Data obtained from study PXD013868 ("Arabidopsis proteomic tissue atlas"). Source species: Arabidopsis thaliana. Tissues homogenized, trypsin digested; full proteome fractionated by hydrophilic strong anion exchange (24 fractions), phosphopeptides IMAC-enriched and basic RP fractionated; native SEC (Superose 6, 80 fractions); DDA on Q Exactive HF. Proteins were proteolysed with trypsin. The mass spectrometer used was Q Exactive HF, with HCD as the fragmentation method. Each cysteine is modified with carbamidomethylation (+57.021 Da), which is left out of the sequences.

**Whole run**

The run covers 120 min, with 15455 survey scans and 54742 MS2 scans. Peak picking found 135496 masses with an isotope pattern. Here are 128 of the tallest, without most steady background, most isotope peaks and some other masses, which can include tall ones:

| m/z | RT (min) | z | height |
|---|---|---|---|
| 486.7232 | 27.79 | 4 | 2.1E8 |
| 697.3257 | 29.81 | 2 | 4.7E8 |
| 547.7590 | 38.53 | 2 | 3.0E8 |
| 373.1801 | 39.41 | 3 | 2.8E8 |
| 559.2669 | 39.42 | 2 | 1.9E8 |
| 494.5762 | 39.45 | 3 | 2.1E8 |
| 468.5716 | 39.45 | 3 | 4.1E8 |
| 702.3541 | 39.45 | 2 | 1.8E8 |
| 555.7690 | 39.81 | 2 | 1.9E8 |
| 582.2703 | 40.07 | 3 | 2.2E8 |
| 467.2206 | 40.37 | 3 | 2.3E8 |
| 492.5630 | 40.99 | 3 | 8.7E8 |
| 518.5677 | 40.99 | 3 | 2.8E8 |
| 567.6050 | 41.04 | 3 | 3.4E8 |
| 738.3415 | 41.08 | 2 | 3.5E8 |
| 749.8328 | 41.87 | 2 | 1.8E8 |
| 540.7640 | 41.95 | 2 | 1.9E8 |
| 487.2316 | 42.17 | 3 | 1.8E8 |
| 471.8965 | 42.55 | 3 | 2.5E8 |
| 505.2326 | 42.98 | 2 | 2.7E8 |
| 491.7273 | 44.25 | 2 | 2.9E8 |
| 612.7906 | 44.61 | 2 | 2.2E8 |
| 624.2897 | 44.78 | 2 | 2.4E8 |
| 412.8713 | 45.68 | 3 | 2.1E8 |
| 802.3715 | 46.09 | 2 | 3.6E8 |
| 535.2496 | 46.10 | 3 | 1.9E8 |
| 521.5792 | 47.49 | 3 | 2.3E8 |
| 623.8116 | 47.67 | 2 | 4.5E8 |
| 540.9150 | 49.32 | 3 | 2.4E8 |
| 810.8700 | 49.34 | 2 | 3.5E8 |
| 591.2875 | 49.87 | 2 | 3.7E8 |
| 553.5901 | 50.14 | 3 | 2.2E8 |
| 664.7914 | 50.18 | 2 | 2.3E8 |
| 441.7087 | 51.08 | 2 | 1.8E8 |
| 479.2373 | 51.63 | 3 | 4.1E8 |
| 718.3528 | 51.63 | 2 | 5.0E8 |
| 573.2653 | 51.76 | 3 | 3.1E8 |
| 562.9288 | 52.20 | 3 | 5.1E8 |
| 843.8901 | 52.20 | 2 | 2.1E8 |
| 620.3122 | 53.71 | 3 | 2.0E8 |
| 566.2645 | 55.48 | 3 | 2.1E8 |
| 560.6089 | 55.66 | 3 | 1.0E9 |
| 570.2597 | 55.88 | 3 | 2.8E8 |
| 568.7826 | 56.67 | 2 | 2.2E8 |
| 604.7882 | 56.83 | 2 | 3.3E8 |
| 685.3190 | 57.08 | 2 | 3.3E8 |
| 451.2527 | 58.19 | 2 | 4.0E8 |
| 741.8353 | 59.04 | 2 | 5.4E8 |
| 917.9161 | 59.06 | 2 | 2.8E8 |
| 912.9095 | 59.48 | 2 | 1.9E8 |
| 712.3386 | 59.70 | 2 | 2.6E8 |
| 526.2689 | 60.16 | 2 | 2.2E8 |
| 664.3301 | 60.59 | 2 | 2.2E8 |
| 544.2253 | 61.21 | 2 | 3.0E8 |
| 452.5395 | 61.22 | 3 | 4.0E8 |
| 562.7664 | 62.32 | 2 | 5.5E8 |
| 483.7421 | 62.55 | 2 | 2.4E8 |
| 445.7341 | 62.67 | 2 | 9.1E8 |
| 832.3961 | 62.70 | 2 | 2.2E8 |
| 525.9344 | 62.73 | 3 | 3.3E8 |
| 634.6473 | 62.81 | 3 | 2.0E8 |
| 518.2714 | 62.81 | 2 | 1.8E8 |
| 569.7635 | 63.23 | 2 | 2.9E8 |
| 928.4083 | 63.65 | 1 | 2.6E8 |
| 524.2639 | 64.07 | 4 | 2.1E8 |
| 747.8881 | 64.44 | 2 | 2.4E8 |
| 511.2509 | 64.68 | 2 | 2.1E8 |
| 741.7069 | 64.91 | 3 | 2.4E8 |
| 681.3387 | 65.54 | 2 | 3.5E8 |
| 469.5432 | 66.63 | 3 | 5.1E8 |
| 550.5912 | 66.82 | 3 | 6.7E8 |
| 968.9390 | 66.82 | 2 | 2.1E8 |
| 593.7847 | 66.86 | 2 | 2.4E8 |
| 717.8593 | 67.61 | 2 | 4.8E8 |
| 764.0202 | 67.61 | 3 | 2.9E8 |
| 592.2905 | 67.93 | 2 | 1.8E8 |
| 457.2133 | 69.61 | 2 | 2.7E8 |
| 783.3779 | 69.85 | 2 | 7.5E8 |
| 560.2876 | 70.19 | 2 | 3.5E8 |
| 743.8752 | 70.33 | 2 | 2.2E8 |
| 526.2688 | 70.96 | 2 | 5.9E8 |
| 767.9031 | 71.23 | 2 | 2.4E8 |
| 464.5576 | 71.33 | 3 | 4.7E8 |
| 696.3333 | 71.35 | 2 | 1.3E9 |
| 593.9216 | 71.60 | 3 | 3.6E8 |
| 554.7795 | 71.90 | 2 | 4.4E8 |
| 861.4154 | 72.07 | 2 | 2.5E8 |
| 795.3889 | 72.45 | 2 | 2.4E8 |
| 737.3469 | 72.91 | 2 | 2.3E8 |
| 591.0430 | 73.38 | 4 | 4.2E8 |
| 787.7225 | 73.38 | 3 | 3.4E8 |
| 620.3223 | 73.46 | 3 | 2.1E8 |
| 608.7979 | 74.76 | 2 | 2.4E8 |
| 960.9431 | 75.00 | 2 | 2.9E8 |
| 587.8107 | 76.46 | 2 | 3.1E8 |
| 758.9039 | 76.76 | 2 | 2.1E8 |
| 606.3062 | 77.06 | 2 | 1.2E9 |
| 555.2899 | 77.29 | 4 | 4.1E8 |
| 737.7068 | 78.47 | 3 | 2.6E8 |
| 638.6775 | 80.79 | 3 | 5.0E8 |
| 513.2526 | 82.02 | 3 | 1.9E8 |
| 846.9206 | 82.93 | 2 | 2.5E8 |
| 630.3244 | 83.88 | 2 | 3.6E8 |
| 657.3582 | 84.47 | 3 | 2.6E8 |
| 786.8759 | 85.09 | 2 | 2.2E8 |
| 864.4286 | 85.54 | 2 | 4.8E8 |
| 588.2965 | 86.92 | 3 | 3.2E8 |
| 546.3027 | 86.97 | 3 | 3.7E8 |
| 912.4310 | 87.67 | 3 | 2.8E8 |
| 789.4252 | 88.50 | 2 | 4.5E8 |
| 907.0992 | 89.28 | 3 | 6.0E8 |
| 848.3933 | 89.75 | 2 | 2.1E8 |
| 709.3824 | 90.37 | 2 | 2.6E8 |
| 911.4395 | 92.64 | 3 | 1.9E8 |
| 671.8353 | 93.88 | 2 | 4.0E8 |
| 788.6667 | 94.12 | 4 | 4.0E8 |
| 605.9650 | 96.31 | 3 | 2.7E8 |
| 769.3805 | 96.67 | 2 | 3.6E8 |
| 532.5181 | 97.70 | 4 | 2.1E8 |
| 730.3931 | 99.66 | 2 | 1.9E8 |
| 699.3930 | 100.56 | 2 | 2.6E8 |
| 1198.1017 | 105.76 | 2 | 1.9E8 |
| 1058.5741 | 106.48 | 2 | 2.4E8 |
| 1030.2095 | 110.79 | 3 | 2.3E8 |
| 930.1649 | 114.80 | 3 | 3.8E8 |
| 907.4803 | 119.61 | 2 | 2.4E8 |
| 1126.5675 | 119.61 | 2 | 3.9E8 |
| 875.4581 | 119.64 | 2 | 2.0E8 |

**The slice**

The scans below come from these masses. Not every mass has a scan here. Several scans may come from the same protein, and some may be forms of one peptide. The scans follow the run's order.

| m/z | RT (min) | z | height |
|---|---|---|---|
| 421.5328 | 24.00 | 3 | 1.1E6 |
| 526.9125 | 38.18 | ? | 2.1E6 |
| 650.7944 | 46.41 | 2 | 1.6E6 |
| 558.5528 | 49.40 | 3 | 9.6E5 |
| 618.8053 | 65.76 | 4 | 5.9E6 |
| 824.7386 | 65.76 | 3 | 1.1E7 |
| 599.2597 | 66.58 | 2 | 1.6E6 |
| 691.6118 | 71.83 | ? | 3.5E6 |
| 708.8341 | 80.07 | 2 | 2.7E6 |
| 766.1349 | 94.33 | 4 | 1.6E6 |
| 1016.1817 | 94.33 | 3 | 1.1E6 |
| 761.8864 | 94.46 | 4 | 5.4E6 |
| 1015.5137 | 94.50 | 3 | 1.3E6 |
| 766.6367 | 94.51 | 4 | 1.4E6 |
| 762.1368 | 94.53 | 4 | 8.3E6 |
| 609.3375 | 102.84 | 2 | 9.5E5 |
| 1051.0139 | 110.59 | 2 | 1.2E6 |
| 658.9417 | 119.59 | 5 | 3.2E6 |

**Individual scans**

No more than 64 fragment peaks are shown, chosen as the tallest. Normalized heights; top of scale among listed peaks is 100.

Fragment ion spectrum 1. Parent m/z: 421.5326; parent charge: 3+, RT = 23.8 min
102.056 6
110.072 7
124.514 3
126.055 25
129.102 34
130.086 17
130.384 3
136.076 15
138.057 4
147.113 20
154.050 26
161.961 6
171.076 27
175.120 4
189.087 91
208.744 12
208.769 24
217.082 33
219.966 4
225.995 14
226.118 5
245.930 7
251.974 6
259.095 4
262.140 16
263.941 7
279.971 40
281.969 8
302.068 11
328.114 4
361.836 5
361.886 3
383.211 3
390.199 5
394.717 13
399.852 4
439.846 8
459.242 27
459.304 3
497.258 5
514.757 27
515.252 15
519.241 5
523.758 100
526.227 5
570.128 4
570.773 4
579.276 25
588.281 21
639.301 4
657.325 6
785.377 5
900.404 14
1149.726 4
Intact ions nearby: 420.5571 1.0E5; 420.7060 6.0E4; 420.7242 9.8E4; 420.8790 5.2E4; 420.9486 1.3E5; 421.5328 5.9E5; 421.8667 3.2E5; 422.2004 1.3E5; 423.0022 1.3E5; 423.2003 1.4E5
Annotation: 102.056: immonium E, 129.102: y1-H2O, 130.086: y1-NH3, 147.113: y1, 189.087: a2, 217.082: b2, 259.095: EE internal, 262.140: y2, 328.114: b3-H2O, 390.199: y3, 394.717: y6^2, 459.242: y7^2, 514.757: y8-H2O^2, 515.252: y8-NH3^2, 519.241: y4, 523.758: y8^2, 579.276: y9-H2O^2, 588.281: y9^2
Leading candidate: SEEERIEQDK [confident, 99%]

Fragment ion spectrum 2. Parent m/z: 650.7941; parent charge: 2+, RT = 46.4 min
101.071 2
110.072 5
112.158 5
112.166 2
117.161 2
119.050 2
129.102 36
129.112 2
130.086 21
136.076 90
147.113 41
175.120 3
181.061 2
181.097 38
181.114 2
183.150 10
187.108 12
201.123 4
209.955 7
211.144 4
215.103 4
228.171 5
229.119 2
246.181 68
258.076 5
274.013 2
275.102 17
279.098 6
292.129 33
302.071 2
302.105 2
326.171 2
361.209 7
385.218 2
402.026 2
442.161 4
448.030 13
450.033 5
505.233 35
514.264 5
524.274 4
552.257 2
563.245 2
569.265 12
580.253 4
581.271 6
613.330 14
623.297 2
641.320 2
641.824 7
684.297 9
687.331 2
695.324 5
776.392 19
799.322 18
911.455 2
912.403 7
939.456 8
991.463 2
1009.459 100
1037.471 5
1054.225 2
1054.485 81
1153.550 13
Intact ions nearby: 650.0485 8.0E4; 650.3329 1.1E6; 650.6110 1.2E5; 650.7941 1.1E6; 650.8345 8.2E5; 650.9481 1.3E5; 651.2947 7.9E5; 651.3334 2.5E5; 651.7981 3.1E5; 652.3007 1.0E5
Annotation: 101.071: immonium Q, 129.112: immonium R, 136.076: immonium Y, 175.120: y1, 275.102: b2-NH3, 292.129: b2, 326.171: PLD internal, 505.233: y9^2, 569.265: y5, 684.297: y6, 799.322: y7, 912.403: y8, 1009.459: y9
Leading candidate: YQPLDDSGYSR [confident, 99%]
Another precursor seems to contribute: RVEEVYYDVK (2+), giving 147.113: y1, 246.181: y2, 361.209: y3, 385.218: b3, 514.264: b4, 524.274: y4, 613.330: b5, 687.331: y5, 776.392: b6, 939.456: b7, 1054.485: b8, 1153.550: b9

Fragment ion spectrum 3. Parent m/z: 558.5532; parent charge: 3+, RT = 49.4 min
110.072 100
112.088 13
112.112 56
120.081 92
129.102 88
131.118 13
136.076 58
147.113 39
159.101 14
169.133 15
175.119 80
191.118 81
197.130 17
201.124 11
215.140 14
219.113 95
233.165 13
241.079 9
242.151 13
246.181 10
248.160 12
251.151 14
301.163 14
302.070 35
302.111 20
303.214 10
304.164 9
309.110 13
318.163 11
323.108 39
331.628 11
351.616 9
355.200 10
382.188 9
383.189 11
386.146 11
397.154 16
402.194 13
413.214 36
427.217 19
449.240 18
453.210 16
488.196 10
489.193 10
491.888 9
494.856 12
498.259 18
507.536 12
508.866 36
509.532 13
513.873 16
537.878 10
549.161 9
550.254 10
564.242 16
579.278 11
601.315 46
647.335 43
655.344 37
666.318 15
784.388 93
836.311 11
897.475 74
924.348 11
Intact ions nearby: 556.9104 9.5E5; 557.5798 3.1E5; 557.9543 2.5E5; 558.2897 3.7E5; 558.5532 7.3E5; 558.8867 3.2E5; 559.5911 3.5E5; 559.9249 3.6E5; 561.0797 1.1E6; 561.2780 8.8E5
Annotation: -
Leading candidate: not identified

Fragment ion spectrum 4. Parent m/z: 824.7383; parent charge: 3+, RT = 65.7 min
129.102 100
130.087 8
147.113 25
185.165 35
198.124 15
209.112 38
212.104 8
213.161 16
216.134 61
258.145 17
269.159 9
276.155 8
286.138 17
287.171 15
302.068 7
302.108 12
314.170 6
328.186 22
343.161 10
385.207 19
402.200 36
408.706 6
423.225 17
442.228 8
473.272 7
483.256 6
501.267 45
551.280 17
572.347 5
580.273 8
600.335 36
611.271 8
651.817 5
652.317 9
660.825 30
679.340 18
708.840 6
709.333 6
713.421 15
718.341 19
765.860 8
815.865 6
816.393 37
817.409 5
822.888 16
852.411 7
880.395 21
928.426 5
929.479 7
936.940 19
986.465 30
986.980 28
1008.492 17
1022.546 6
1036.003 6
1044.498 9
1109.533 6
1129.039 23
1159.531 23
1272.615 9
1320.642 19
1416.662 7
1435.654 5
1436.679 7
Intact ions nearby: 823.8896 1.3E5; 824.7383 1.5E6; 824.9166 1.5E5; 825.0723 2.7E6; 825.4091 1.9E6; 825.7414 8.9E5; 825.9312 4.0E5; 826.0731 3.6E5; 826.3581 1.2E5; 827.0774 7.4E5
Annotation: 129.102: y1-H2O, 130.087: y1-NH3, 147.113: y1, 185.165: VI-CO internal, 198.124: b2-H2O, 213.161: VI internal, 216.134: b2, 258.145: y2-H2O, 269.159: b3-H2O, 276.155: y2, 286.138: ADV internal, 287.171: b3, 314.170: DVV internal, 328.186: VID internal, 343.161: IDN internal, 385.207: ADVV internal, 402.200: b4, 408.706: y6^2, 423.225: y3, 442.228: VIDN internal, 473.272: a5, 483.256: b5-H2O, 501.267: b5, 551.280: y4, 580.273: y9^2, 600.335: b6, 679.340: y5, 708.840: y12^2, 713.421: b7, 765.860: y13^2, 816.393: y6, 822.888: y14^2, 880.395: y15^2, 928.426: y16-NH3^2, 929.479: y7, 936.940: y16^2, 986.465: y17^2, 1036.003: y18^2, 1044.498: y8, 1129.039: y20^2, 1159.531: y9, 1272.615: y10, 1416.662: y12
Leading candidate: SKADVVIDNNGSLDDLHQQFEK [confident, 99%]

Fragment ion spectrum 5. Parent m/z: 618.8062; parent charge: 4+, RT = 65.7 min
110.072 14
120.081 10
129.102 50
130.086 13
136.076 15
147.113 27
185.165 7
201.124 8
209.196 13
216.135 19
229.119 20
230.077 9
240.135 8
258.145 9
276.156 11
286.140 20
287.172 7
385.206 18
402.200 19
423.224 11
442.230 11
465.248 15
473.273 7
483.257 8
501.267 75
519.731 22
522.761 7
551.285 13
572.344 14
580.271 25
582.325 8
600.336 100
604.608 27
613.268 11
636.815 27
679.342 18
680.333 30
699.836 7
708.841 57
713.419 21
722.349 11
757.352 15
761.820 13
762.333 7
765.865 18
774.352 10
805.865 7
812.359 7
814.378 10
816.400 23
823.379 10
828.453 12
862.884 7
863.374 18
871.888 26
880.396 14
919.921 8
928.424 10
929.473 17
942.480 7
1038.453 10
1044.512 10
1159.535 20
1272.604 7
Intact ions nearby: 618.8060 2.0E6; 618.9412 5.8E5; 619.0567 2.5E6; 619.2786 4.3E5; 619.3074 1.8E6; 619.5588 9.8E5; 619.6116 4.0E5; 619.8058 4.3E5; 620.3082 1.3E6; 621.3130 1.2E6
Same neutral mass as scan 4, at another charge and at about the same time. Recurring here: scan 4's y6, y7, y8, y9, y9^2, y12^2, y13^2 and y15^2.
Annotation: 110.072: immonium H, 120.081: immonium F, 129.102: y1-H2O, 130.086: y1-NH3, 147.113: y1, 201.124: SL internal, 216.135: b2, 229.119: ID internal, 230.077: DN internal, 258.145: y2-H2O, 276.156: y2, 286.140: ADV internal, 287.172: b3, 385.206: ADVV internal, 402.200: b4, 423.224: y3, 442.230: VIDN internal, 465.248: y7^2, 473.273: a5, 483.257: b5-H2O, 501.267: b5, 522.761: y8^2, 551.285: y4, 572.344: a6, 580.271: y9^2, 582.325: b6-H2O, 600.336: b6, 636.815: y10^2, 679.342: y5, 680.333: y11^2, 699.836: y12-H2O^2, 708.841: y12^2, 713.419: b7, 757.352: y13-NH3^2, 765.865: y13^2, 814.378: y14-NH3^2, 816.400: y6, 828.453: b8, 871.888: y15-NH3^2, 880.396: y15^2, 928.424: y16-NH3^2, 929.473: y7, 942.480: b9, 1044.512: y8, 1159.535: y9
Leading candidate: SKADVVIDNNGSLDDLHQQFEK [confident, 99%]

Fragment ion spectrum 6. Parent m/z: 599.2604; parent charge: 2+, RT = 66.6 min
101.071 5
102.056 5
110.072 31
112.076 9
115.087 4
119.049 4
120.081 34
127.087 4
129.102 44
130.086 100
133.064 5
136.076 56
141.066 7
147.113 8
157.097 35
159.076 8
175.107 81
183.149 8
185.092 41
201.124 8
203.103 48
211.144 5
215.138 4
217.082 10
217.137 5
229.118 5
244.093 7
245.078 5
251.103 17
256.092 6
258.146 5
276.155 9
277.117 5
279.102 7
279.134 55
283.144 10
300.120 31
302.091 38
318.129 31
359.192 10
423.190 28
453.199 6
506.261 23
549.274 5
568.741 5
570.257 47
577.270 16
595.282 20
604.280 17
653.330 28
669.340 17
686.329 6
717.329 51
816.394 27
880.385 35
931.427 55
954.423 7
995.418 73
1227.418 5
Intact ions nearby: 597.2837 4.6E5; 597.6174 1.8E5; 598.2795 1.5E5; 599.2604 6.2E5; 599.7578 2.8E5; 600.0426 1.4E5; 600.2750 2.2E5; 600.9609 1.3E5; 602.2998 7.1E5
Annotation: 102.056: immonium E, 120.081: immonium F, 129.102: y1-H2O, 130.086: y1-NH3, 136.076: immonium Y, 147.113: y1, 175.107: a2, 185.092: b2-H2O, 203.103: b2, 217.082: TD internal, 258.146: y2-H2O, 276.155: y2, 277.117: y4-NH3^2, 300.120: b3-H2O, 318.129: b3, 359.192: y3-CH4SO, 423.190: y3, 506.261: y4-CH4SO, 570.257: y4, 653.330: y5-CH4SO, 717.329: y5, 816.394: y6-CH4SO, 880.385: y6, 995.418: y7
Leading candidate: TTDYFFM(+15.99)EK [confident, 99%]

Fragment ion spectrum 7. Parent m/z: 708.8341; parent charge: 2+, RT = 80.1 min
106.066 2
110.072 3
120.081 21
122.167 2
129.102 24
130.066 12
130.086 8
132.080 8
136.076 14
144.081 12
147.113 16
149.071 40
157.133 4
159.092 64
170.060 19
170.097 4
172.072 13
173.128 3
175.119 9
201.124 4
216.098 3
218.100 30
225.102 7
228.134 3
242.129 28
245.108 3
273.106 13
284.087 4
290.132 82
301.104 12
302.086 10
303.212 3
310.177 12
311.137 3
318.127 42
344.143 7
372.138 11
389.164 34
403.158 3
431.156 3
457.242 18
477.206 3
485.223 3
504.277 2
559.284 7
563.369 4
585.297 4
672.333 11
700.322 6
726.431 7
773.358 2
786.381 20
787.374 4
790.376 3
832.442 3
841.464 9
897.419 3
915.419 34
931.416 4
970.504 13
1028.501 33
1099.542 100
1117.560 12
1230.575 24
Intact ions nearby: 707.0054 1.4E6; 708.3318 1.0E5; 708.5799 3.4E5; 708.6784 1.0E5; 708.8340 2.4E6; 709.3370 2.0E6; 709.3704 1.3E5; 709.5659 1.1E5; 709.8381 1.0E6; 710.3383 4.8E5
Annotation: 120.081: immonium F, 129.102: y1-H2O, 130.086: y1-NH3, 136.076: immonium Y, 147.113: y1, 159.092: immonium W, 216.098: SQ internal, 290.132: a2, 310.177: y2, 311.137: FY internal, 318.127: b2, 389.164: b3, 457.242: y3, 477.206: NSQF internal, 585.297: y4, 672.333: y5, 700.322: parent-NH3^2, 786.381: y6, 897.419: y7-H2O, 915.419: y7, 1028.501: y8, 1099.542: y9, 1230.575: y10
Leading candidate: WMALENSQFYK [confident, 99%]
Another precursor seems to contribute: GNEFEDYFLKR (2+), giving 172.072: b2, 175.119: y1, 303.212: y2, 563.369: y4, 726.431: y5, 970.504: y7, 1117.560: y8

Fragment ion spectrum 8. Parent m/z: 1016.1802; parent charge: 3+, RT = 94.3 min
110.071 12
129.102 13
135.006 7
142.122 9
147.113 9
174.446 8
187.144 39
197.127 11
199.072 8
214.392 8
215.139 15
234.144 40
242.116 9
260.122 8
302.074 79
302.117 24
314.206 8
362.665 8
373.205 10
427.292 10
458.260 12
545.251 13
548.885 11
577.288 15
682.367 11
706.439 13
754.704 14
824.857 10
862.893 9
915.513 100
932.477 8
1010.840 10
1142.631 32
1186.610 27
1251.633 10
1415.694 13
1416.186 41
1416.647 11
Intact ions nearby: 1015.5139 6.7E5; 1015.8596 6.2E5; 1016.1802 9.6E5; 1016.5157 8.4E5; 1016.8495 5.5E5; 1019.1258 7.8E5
Annotation: 110.071: immonium H, 129.102: y1-H2O, 147.113: y1, 187.144: a2, 197.127: b2-H2O, 215.139: b2, 234.144: y2, 458.260: y8^2, 545.251: b5, 577.288: y5, 915.513: y8, 1142.631: y10, 1415.694: y25^2, 1416.186: y25^2 13C
Leading candidate: ITSNEEMEVAHSGQYLLNLPIKVDESK via the M+2 peak [tentative, 60%]; ITSNEEMEVAHSGQ(+0.98)YLLNLPIKVDESK via the M+1 peak [doubtful, 25%]; none of these [doubtful, 15%]
Either deamidation, or the instrument picked a heavier isotope.

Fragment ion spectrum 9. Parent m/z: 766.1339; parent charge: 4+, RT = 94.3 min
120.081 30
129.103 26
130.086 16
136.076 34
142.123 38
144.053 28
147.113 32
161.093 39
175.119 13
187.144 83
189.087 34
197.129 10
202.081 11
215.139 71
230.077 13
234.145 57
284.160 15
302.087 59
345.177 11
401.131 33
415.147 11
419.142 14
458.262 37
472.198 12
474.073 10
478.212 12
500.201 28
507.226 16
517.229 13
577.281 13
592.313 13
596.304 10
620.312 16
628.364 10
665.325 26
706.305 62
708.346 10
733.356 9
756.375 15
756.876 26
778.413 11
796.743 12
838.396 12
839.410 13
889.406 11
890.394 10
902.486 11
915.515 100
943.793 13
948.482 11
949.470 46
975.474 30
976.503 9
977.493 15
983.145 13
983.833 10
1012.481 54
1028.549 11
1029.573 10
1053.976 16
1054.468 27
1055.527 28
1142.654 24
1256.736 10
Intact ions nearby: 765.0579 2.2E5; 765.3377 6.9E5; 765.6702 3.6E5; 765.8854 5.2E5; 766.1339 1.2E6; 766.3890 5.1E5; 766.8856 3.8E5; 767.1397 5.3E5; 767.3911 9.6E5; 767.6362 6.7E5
Annotation: 129.103: y1-H2O, 130.086: y1-NH3, 136.076: immonium Y, 147.113: y1, 187.144: a2, 197.129: b2-H2O, 215.139: b2, 234.145: y2, 284.160: b3-H2O, 345.177: y3-H2O, 458.262: y8^2, 478.212: y4, 577.281: y5, 628.364: y11^2, 902.486: y16^2, 915.515: y8, 949.470: y25^3, 983.145: y26^3, 1142.654: y10
Leading candidate: ITSNEEM(+15.99)EVAHSGQYLLNLPIKVDESK via the M+1 peak [leaning, 75%]; ITSN(+0.98)EEM(+15.99)EVAHSGQYLLNLPIKVDESK [doubtful, 15%]; none of these [doubtful, 10%]
Either deamidation, or the instrument picked a heavier isotope.

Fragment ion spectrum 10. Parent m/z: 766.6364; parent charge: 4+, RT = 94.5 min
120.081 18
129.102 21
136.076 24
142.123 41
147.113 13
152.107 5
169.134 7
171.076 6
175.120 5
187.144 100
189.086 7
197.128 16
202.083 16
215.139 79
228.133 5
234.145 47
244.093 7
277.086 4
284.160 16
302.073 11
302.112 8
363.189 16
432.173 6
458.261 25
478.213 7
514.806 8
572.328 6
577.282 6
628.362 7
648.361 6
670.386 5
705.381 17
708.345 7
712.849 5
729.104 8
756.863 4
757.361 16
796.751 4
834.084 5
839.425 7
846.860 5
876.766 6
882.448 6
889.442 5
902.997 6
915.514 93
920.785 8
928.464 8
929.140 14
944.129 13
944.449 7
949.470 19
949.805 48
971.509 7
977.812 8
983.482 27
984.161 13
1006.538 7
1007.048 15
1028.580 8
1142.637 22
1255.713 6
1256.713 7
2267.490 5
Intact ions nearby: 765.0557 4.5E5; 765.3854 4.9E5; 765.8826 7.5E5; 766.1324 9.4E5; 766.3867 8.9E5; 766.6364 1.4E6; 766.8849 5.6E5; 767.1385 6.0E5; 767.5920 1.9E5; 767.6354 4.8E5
Annotation: 129.102: y1-H2O, 136.076: immonium Y, 147.113: y1, 171.076: TS-H2O internal, 187.144: a2, 189.086: TS internal, 197.128: b2-H2O, 202.083: SN internal, 215.139: b2, 228.133: LN internal, 234.145: y2, 244.093: NE internal, 277.086: EM(+15.99) internal, 284.160: b3-H2O, 363.189: y3, 432.173: TSNE internal, 458.261: y8^2, 478.213: y4, 514.806: y9^2, 577.282: y5, 628.362: y11^2, 705.381: y6, 839.425: y22^3, 846.860: b15^2, 882.448: y23^3, 915.514: y8, 949.470: y25^3, 949.805: y25^3 13C, 1006.538: y18^2, 1007.048: y18^2 13C, 1028.580: y9, 1142.637: y10, 1255.713: y11, 1256.713: y11 13C
Leading candidate: ITSNEEM(+15.99)EVAHSGQYLLNLPIKVDESK via the M+3 peak [fairly confident, 90%]

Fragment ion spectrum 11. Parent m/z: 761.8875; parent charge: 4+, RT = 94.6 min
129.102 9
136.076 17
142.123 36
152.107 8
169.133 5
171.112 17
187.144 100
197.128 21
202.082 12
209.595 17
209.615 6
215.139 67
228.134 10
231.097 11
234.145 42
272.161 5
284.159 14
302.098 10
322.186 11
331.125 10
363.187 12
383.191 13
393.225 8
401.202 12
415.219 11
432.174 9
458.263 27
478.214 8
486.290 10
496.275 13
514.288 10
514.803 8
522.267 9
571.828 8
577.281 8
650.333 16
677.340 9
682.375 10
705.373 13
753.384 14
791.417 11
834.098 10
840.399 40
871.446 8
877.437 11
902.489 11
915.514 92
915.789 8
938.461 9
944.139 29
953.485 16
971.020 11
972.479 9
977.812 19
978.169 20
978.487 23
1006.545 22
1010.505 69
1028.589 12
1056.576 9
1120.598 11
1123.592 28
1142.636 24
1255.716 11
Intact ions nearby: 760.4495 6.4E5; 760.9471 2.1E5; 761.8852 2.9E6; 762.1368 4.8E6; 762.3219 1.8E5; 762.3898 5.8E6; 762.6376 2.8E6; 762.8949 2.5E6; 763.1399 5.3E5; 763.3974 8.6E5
Annotation: 129.102: y1-H2O, 136.076: immonium Y, 171.112: VA internal, 187.144: a2, 197.128: b2-H2O, 202.082: SN internal, 215.139: b2, 228.134: LN internal, 231.097: y4-NH3^2, 234.145: y2, 284.159: b3-H2O, 331.125: SNE internal, 363.187: y3, 432.174: TSNE internal, 458.263: y8^2, 478.214: y4, 514.803: y9^2, 571.828: y10^2, 577.281: y5, 682.375: PIKVDE internal, 705.373: y6, 834.098: y22^3, 902.489: y16^2, 915.514: y8, 944.139: y25^3, 971.020: y17^2, 977.812: y26^3, 1006.545: y18^2, 1028.589: y9, 1120.598: y20^2, 1142.636: y10, 1255.716: y11
Leading candidate: ITSNEEMEVAHSGQYLLNLPIKVDESK [confident, 99%]

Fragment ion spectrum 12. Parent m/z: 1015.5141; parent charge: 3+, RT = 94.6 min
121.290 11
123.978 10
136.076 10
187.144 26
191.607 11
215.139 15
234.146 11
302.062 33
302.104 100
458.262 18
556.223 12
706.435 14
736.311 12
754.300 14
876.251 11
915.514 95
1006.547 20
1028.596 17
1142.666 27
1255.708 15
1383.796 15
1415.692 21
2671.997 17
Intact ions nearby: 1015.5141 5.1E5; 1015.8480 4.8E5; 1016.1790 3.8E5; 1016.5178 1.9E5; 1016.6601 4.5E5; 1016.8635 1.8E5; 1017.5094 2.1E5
The same neutral mass as scan 11, at another charge and at about the same time. Shared peaks include scan 11's b2, y2, y8, y8^2, y9, y11 and y18^2.
Annotation: 136.076: immonium Y, 187.144: a2, 215.139: b2, 234.146: y2, 458.262: y8^2, 915.514: y8, 1006.547: y18^2, 1028.596: y9, 1255.708: y11, 1415.692: y25^2
Leading candidate: ITSNEEMEVAHSGQYLLNLPIKVDESK [tentative, 60%]; none of these [tentative, 40%]

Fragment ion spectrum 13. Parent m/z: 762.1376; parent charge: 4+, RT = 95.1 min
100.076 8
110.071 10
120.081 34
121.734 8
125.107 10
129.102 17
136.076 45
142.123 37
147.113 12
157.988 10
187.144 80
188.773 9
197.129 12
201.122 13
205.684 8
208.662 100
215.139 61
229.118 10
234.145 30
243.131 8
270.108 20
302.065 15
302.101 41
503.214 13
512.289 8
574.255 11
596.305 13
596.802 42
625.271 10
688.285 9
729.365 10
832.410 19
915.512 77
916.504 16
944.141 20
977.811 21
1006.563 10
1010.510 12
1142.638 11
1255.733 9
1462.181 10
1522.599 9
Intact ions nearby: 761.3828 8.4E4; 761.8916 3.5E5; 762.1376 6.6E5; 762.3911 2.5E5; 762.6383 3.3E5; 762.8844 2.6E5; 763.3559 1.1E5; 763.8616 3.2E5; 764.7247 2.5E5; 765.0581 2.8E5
Annotation: 110.071: immonium H, 129.102: y1-H2O, 136.076: immonium Y, 147.113: y1, 187.144: a2, 197.129: b2-H2O, 201.122: EV-CO internal, 215.139: b2, 229.118: EV internal, 234.145: y2, 915.512: y8, 944.141: y25^3, 977.811: y26^3, 1006.563: y18^2, 1142.638: y10, 1255.733: y11
Leading candidate: ITSNEEMEVAHSGQYLLNLPIKVDESK via the M+1 peak [fairly confident, 85%]; none of these [doubtful, 15%]

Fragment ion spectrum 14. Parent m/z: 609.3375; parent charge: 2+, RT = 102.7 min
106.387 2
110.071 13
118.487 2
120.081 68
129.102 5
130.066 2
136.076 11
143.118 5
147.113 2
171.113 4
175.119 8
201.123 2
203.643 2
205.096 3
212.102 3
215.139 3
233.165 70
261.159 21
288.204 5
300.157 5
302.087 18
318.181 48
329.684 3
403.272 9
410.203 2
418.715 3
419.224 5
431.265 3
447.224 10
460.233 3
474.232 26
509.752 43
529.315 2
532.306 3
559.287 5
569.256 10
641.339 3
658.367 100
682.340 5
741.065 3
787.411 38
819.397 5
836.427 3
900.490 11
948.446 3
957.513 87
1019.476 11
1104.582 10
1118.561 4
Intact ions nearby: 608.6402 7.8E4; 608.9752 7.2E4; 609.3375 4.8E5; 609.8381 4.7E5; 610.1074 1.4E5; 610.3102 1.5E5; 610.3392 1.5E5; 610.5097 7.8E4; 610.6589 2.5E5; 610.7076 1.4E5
Annotation: 120.081: immonium F, 143.118: GL-CO internal, 171.113: GL internal, 175.119: y1, 205.096: FG internal, 233.165: a2, 261.159: b2, 288.204: y2, 300.157: GLE internal, 318.181: b3, 329.684: y5^2, 403.272: a4, 431.265: b4, 447.224: FGLE internal, 641.339: y5-NH3, 658.367: y5, 787.411: y6, 900.490: y7, 957.513: y8, 1104.582: y9
Leading candidate: LFGLEPSWIR [confident, 99%]

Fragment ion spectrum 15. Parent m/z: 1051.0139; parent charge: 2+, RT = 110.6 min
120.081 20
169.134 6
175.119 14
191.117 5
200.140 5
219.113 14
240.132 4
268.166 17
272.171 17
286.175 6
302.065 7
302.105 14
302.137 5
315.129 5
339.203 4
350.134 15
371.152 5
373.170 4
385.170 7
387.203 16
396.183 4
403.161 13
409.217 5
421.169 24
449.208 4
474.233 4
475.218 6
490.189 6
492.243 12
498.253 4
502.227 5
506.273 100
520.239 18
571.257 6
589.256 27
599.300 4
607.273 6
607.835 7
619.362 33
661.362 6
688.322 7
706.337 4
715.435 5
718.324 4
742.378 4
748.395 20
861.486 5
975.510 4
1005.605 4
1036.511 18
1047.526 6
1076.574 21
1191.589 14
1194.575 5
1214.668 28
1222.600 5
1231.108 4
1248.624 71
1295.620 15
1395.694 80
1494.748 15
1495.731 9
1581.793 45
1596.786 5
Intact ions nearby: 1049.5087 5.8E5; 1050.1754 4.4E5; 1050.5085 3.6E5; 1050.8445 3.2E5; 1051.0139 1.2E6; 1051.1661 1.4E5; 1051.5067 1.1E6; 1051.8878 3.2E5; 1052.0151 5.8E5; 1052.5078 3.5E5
Annotation: 120.081: immonium F, 175.119: y1, 191.117: a2, 219.113: b2, 268.166: VSV-H2O internal, 286.175: VSV internal, 302.137: SDV internal, 350.134: FSD internal, 403.161: b4-H2O, 409.217: y3, 421.169: b4, 492.243: a5, 502.227: b5-H2O, 506.273: y4, 520.239: b5, 589.256: b6-H2O, 607.273: b6, 619.362: y5, 688.322: b7-H2O, 706.337: b7, 748.395: y6, 861.486: y7, 975.510: y8, 1076.574: y9, 1191.589: y10, 1248.624: y11, 1395.694: y12, 1494.748: y13, 1581.793: y14
Leading candidate: AFSDVSVFGDTNLELPSFR [confident, 99%]

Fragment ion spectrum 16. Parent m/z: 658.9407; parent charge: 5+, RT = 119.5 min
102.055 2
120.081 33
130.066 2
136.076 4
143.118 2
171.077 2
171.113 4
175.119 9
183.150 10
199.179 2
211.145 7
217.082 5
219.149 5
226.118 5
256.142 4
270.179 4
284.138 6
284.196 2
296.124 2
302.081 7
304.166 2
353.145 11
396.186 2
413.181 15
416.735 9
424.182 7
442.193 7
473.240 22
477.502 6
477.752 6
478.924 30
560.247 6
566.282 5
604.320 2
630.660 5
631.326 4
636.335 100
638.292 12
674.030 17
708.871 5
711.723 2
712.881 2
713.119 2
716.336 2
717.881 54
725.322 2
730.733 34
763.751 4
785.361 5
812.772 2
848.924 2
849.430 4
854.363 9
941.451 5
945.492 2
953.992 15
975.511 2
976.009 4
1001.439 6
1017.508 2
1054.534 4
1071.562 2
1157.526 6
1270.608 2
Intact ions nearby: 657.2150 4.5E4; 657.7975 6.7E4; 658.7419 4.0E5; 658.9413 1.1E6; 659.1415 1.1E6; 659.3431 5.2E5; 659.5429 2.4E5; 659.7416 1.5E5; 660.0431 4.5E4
Annotation: 102.055: a1, 120.081: immonium F, 143.118: GL-CO internal, 171.113: GL internal, 175.119: y1, 183.150: LP-CO internal, 211.145: LP internal, 217.082: b2, 226.118: PGA internal, 256.142: PW-CO internal, 270.179: VGL internal, 284.138: PW internal, 284.196: GLL internal, 296.124: b3-H2O, 304.166: FVG internal, 353.145: b4-H2O, 413.181: PWE internal, 416.735: y7^2, 424.182: b5-H2O, 442.193: b5, 473.240: PLFD internal, 478.924: y12^3, 560.247: PWEF internal, 566.282: y14^3, 636.335: y16^3, 638.292: PGAPWE internal, 674.030: y17^3, 708.871: y12-H2O^2, 711.723: y18^3, 716.336: PWEFVG internal, 717.881: y12^2, 725.322: b7, 730.733: y19^3, 763.751: y20^3, 812.772: y21^3, 848.924: y14^2, 849.430: y14^2 13C, 854.363: b8, 945.492: y16-NH3^2, 953.992: y16^2, 1001.439: b9, 1157.526: b11, 1270.608: b12
Leading candidate: ESPGAPWEFVGLLPLFDPPRHDSAETIRR via the M+1 peak [fairly confident, 90%]

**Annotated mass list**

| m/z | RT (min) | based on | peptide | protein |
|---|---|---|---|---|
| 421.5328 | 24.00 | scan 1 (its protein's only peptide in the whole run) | SEEERIEQDK | UCH3 (rests on one peptide) |
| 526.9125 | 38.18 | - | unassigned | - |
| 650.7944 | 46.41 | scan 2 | YQPLDDSGYSR | MSD23.3 |
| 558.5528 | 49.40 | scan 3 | unassigned | - |
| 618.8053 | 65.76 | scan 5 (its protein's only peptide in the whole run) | SKADVVIDNNGSLDDLHQQFEK | COAE (rests on one peptide) |
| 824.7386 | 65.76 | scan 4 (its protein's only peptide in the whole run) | SKADVVIDNNGSLDDLHQQFEK | COAE (rests on one peptide) |
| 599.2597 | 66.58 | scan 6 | TTDYFFM(+15.99)EK | Aminopeptidase (Q9LT83) |
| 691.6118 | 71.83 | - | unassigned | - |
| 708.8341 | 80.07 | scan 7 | WMALENSQFYK | LOT |
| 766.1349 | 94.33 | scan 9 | ITSNEEM(+15.99)EVAHSGQYLLNLPIKVDESK via the M+1 peak (uncertain) | Aminopeptidase (Q9LT83) |
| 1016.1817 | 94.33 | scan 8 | ITSNEEMEVAHSGQYLLNLPIKVDESK via the M+2 peak (uncertain) | Aminopeptidase (Q9LT83) |
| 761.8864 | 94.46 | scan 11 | ITSNEEMEVAHSGQYLLNLPIKVDESK | Aminopeptidase (Q9LT83) |
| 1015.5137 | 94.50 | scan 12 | ITSNEEMEVAHSGQYLLNLPIKVDESK (uncertain) | Aminopeptidase (Q9LT83), if the peptide is right |
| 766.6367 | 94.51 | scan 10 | ITSNEEM(+15.99)EVAHSGQYLLNLPIKVDESK via the M+3 peak | Aminopeptidase (Q9LT83) |
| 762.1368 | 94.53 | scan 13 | ITSNEEMEVAHSGQYLLNLPIKVDESK via the M+1 peak | Aminopeptidase (Q9LT83) |
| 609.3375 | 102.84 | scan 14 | LFGLEPSWIR | LOT |
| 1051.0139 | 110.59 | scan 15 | AFSDVSVFGDTNLELPSFR | MSD23.3 |
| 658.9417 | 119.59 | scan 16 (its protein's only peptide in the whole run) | ESPGAPWEFVGLLPLFDPPRHDSAETIRR via the M+1 peak | AHA2 (rests on one peptide) |

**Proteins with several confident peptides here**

- Scans 2 and 15: 2 peptides of Phosphatidylinositol-glycan biosynthesis class X-like protein (MSD23.3, F4KIV8). These scans cover residues 176-194 and 226-236 of its 325 residues.
- Scans 6, 8, 9, 10, 11 and 13: 2 peptides of Aminopeptidase (Q9LT83). These scans cover residues 112-138 and 175-183 of its 516 residues. Scan 12 may belong here too.
- Scans 7 and 14: 2 peptides of Immunoglobulin (LOT, A0A1P8ASX9). These scans cover residues 158-168 and 552-561 of its 562 residues.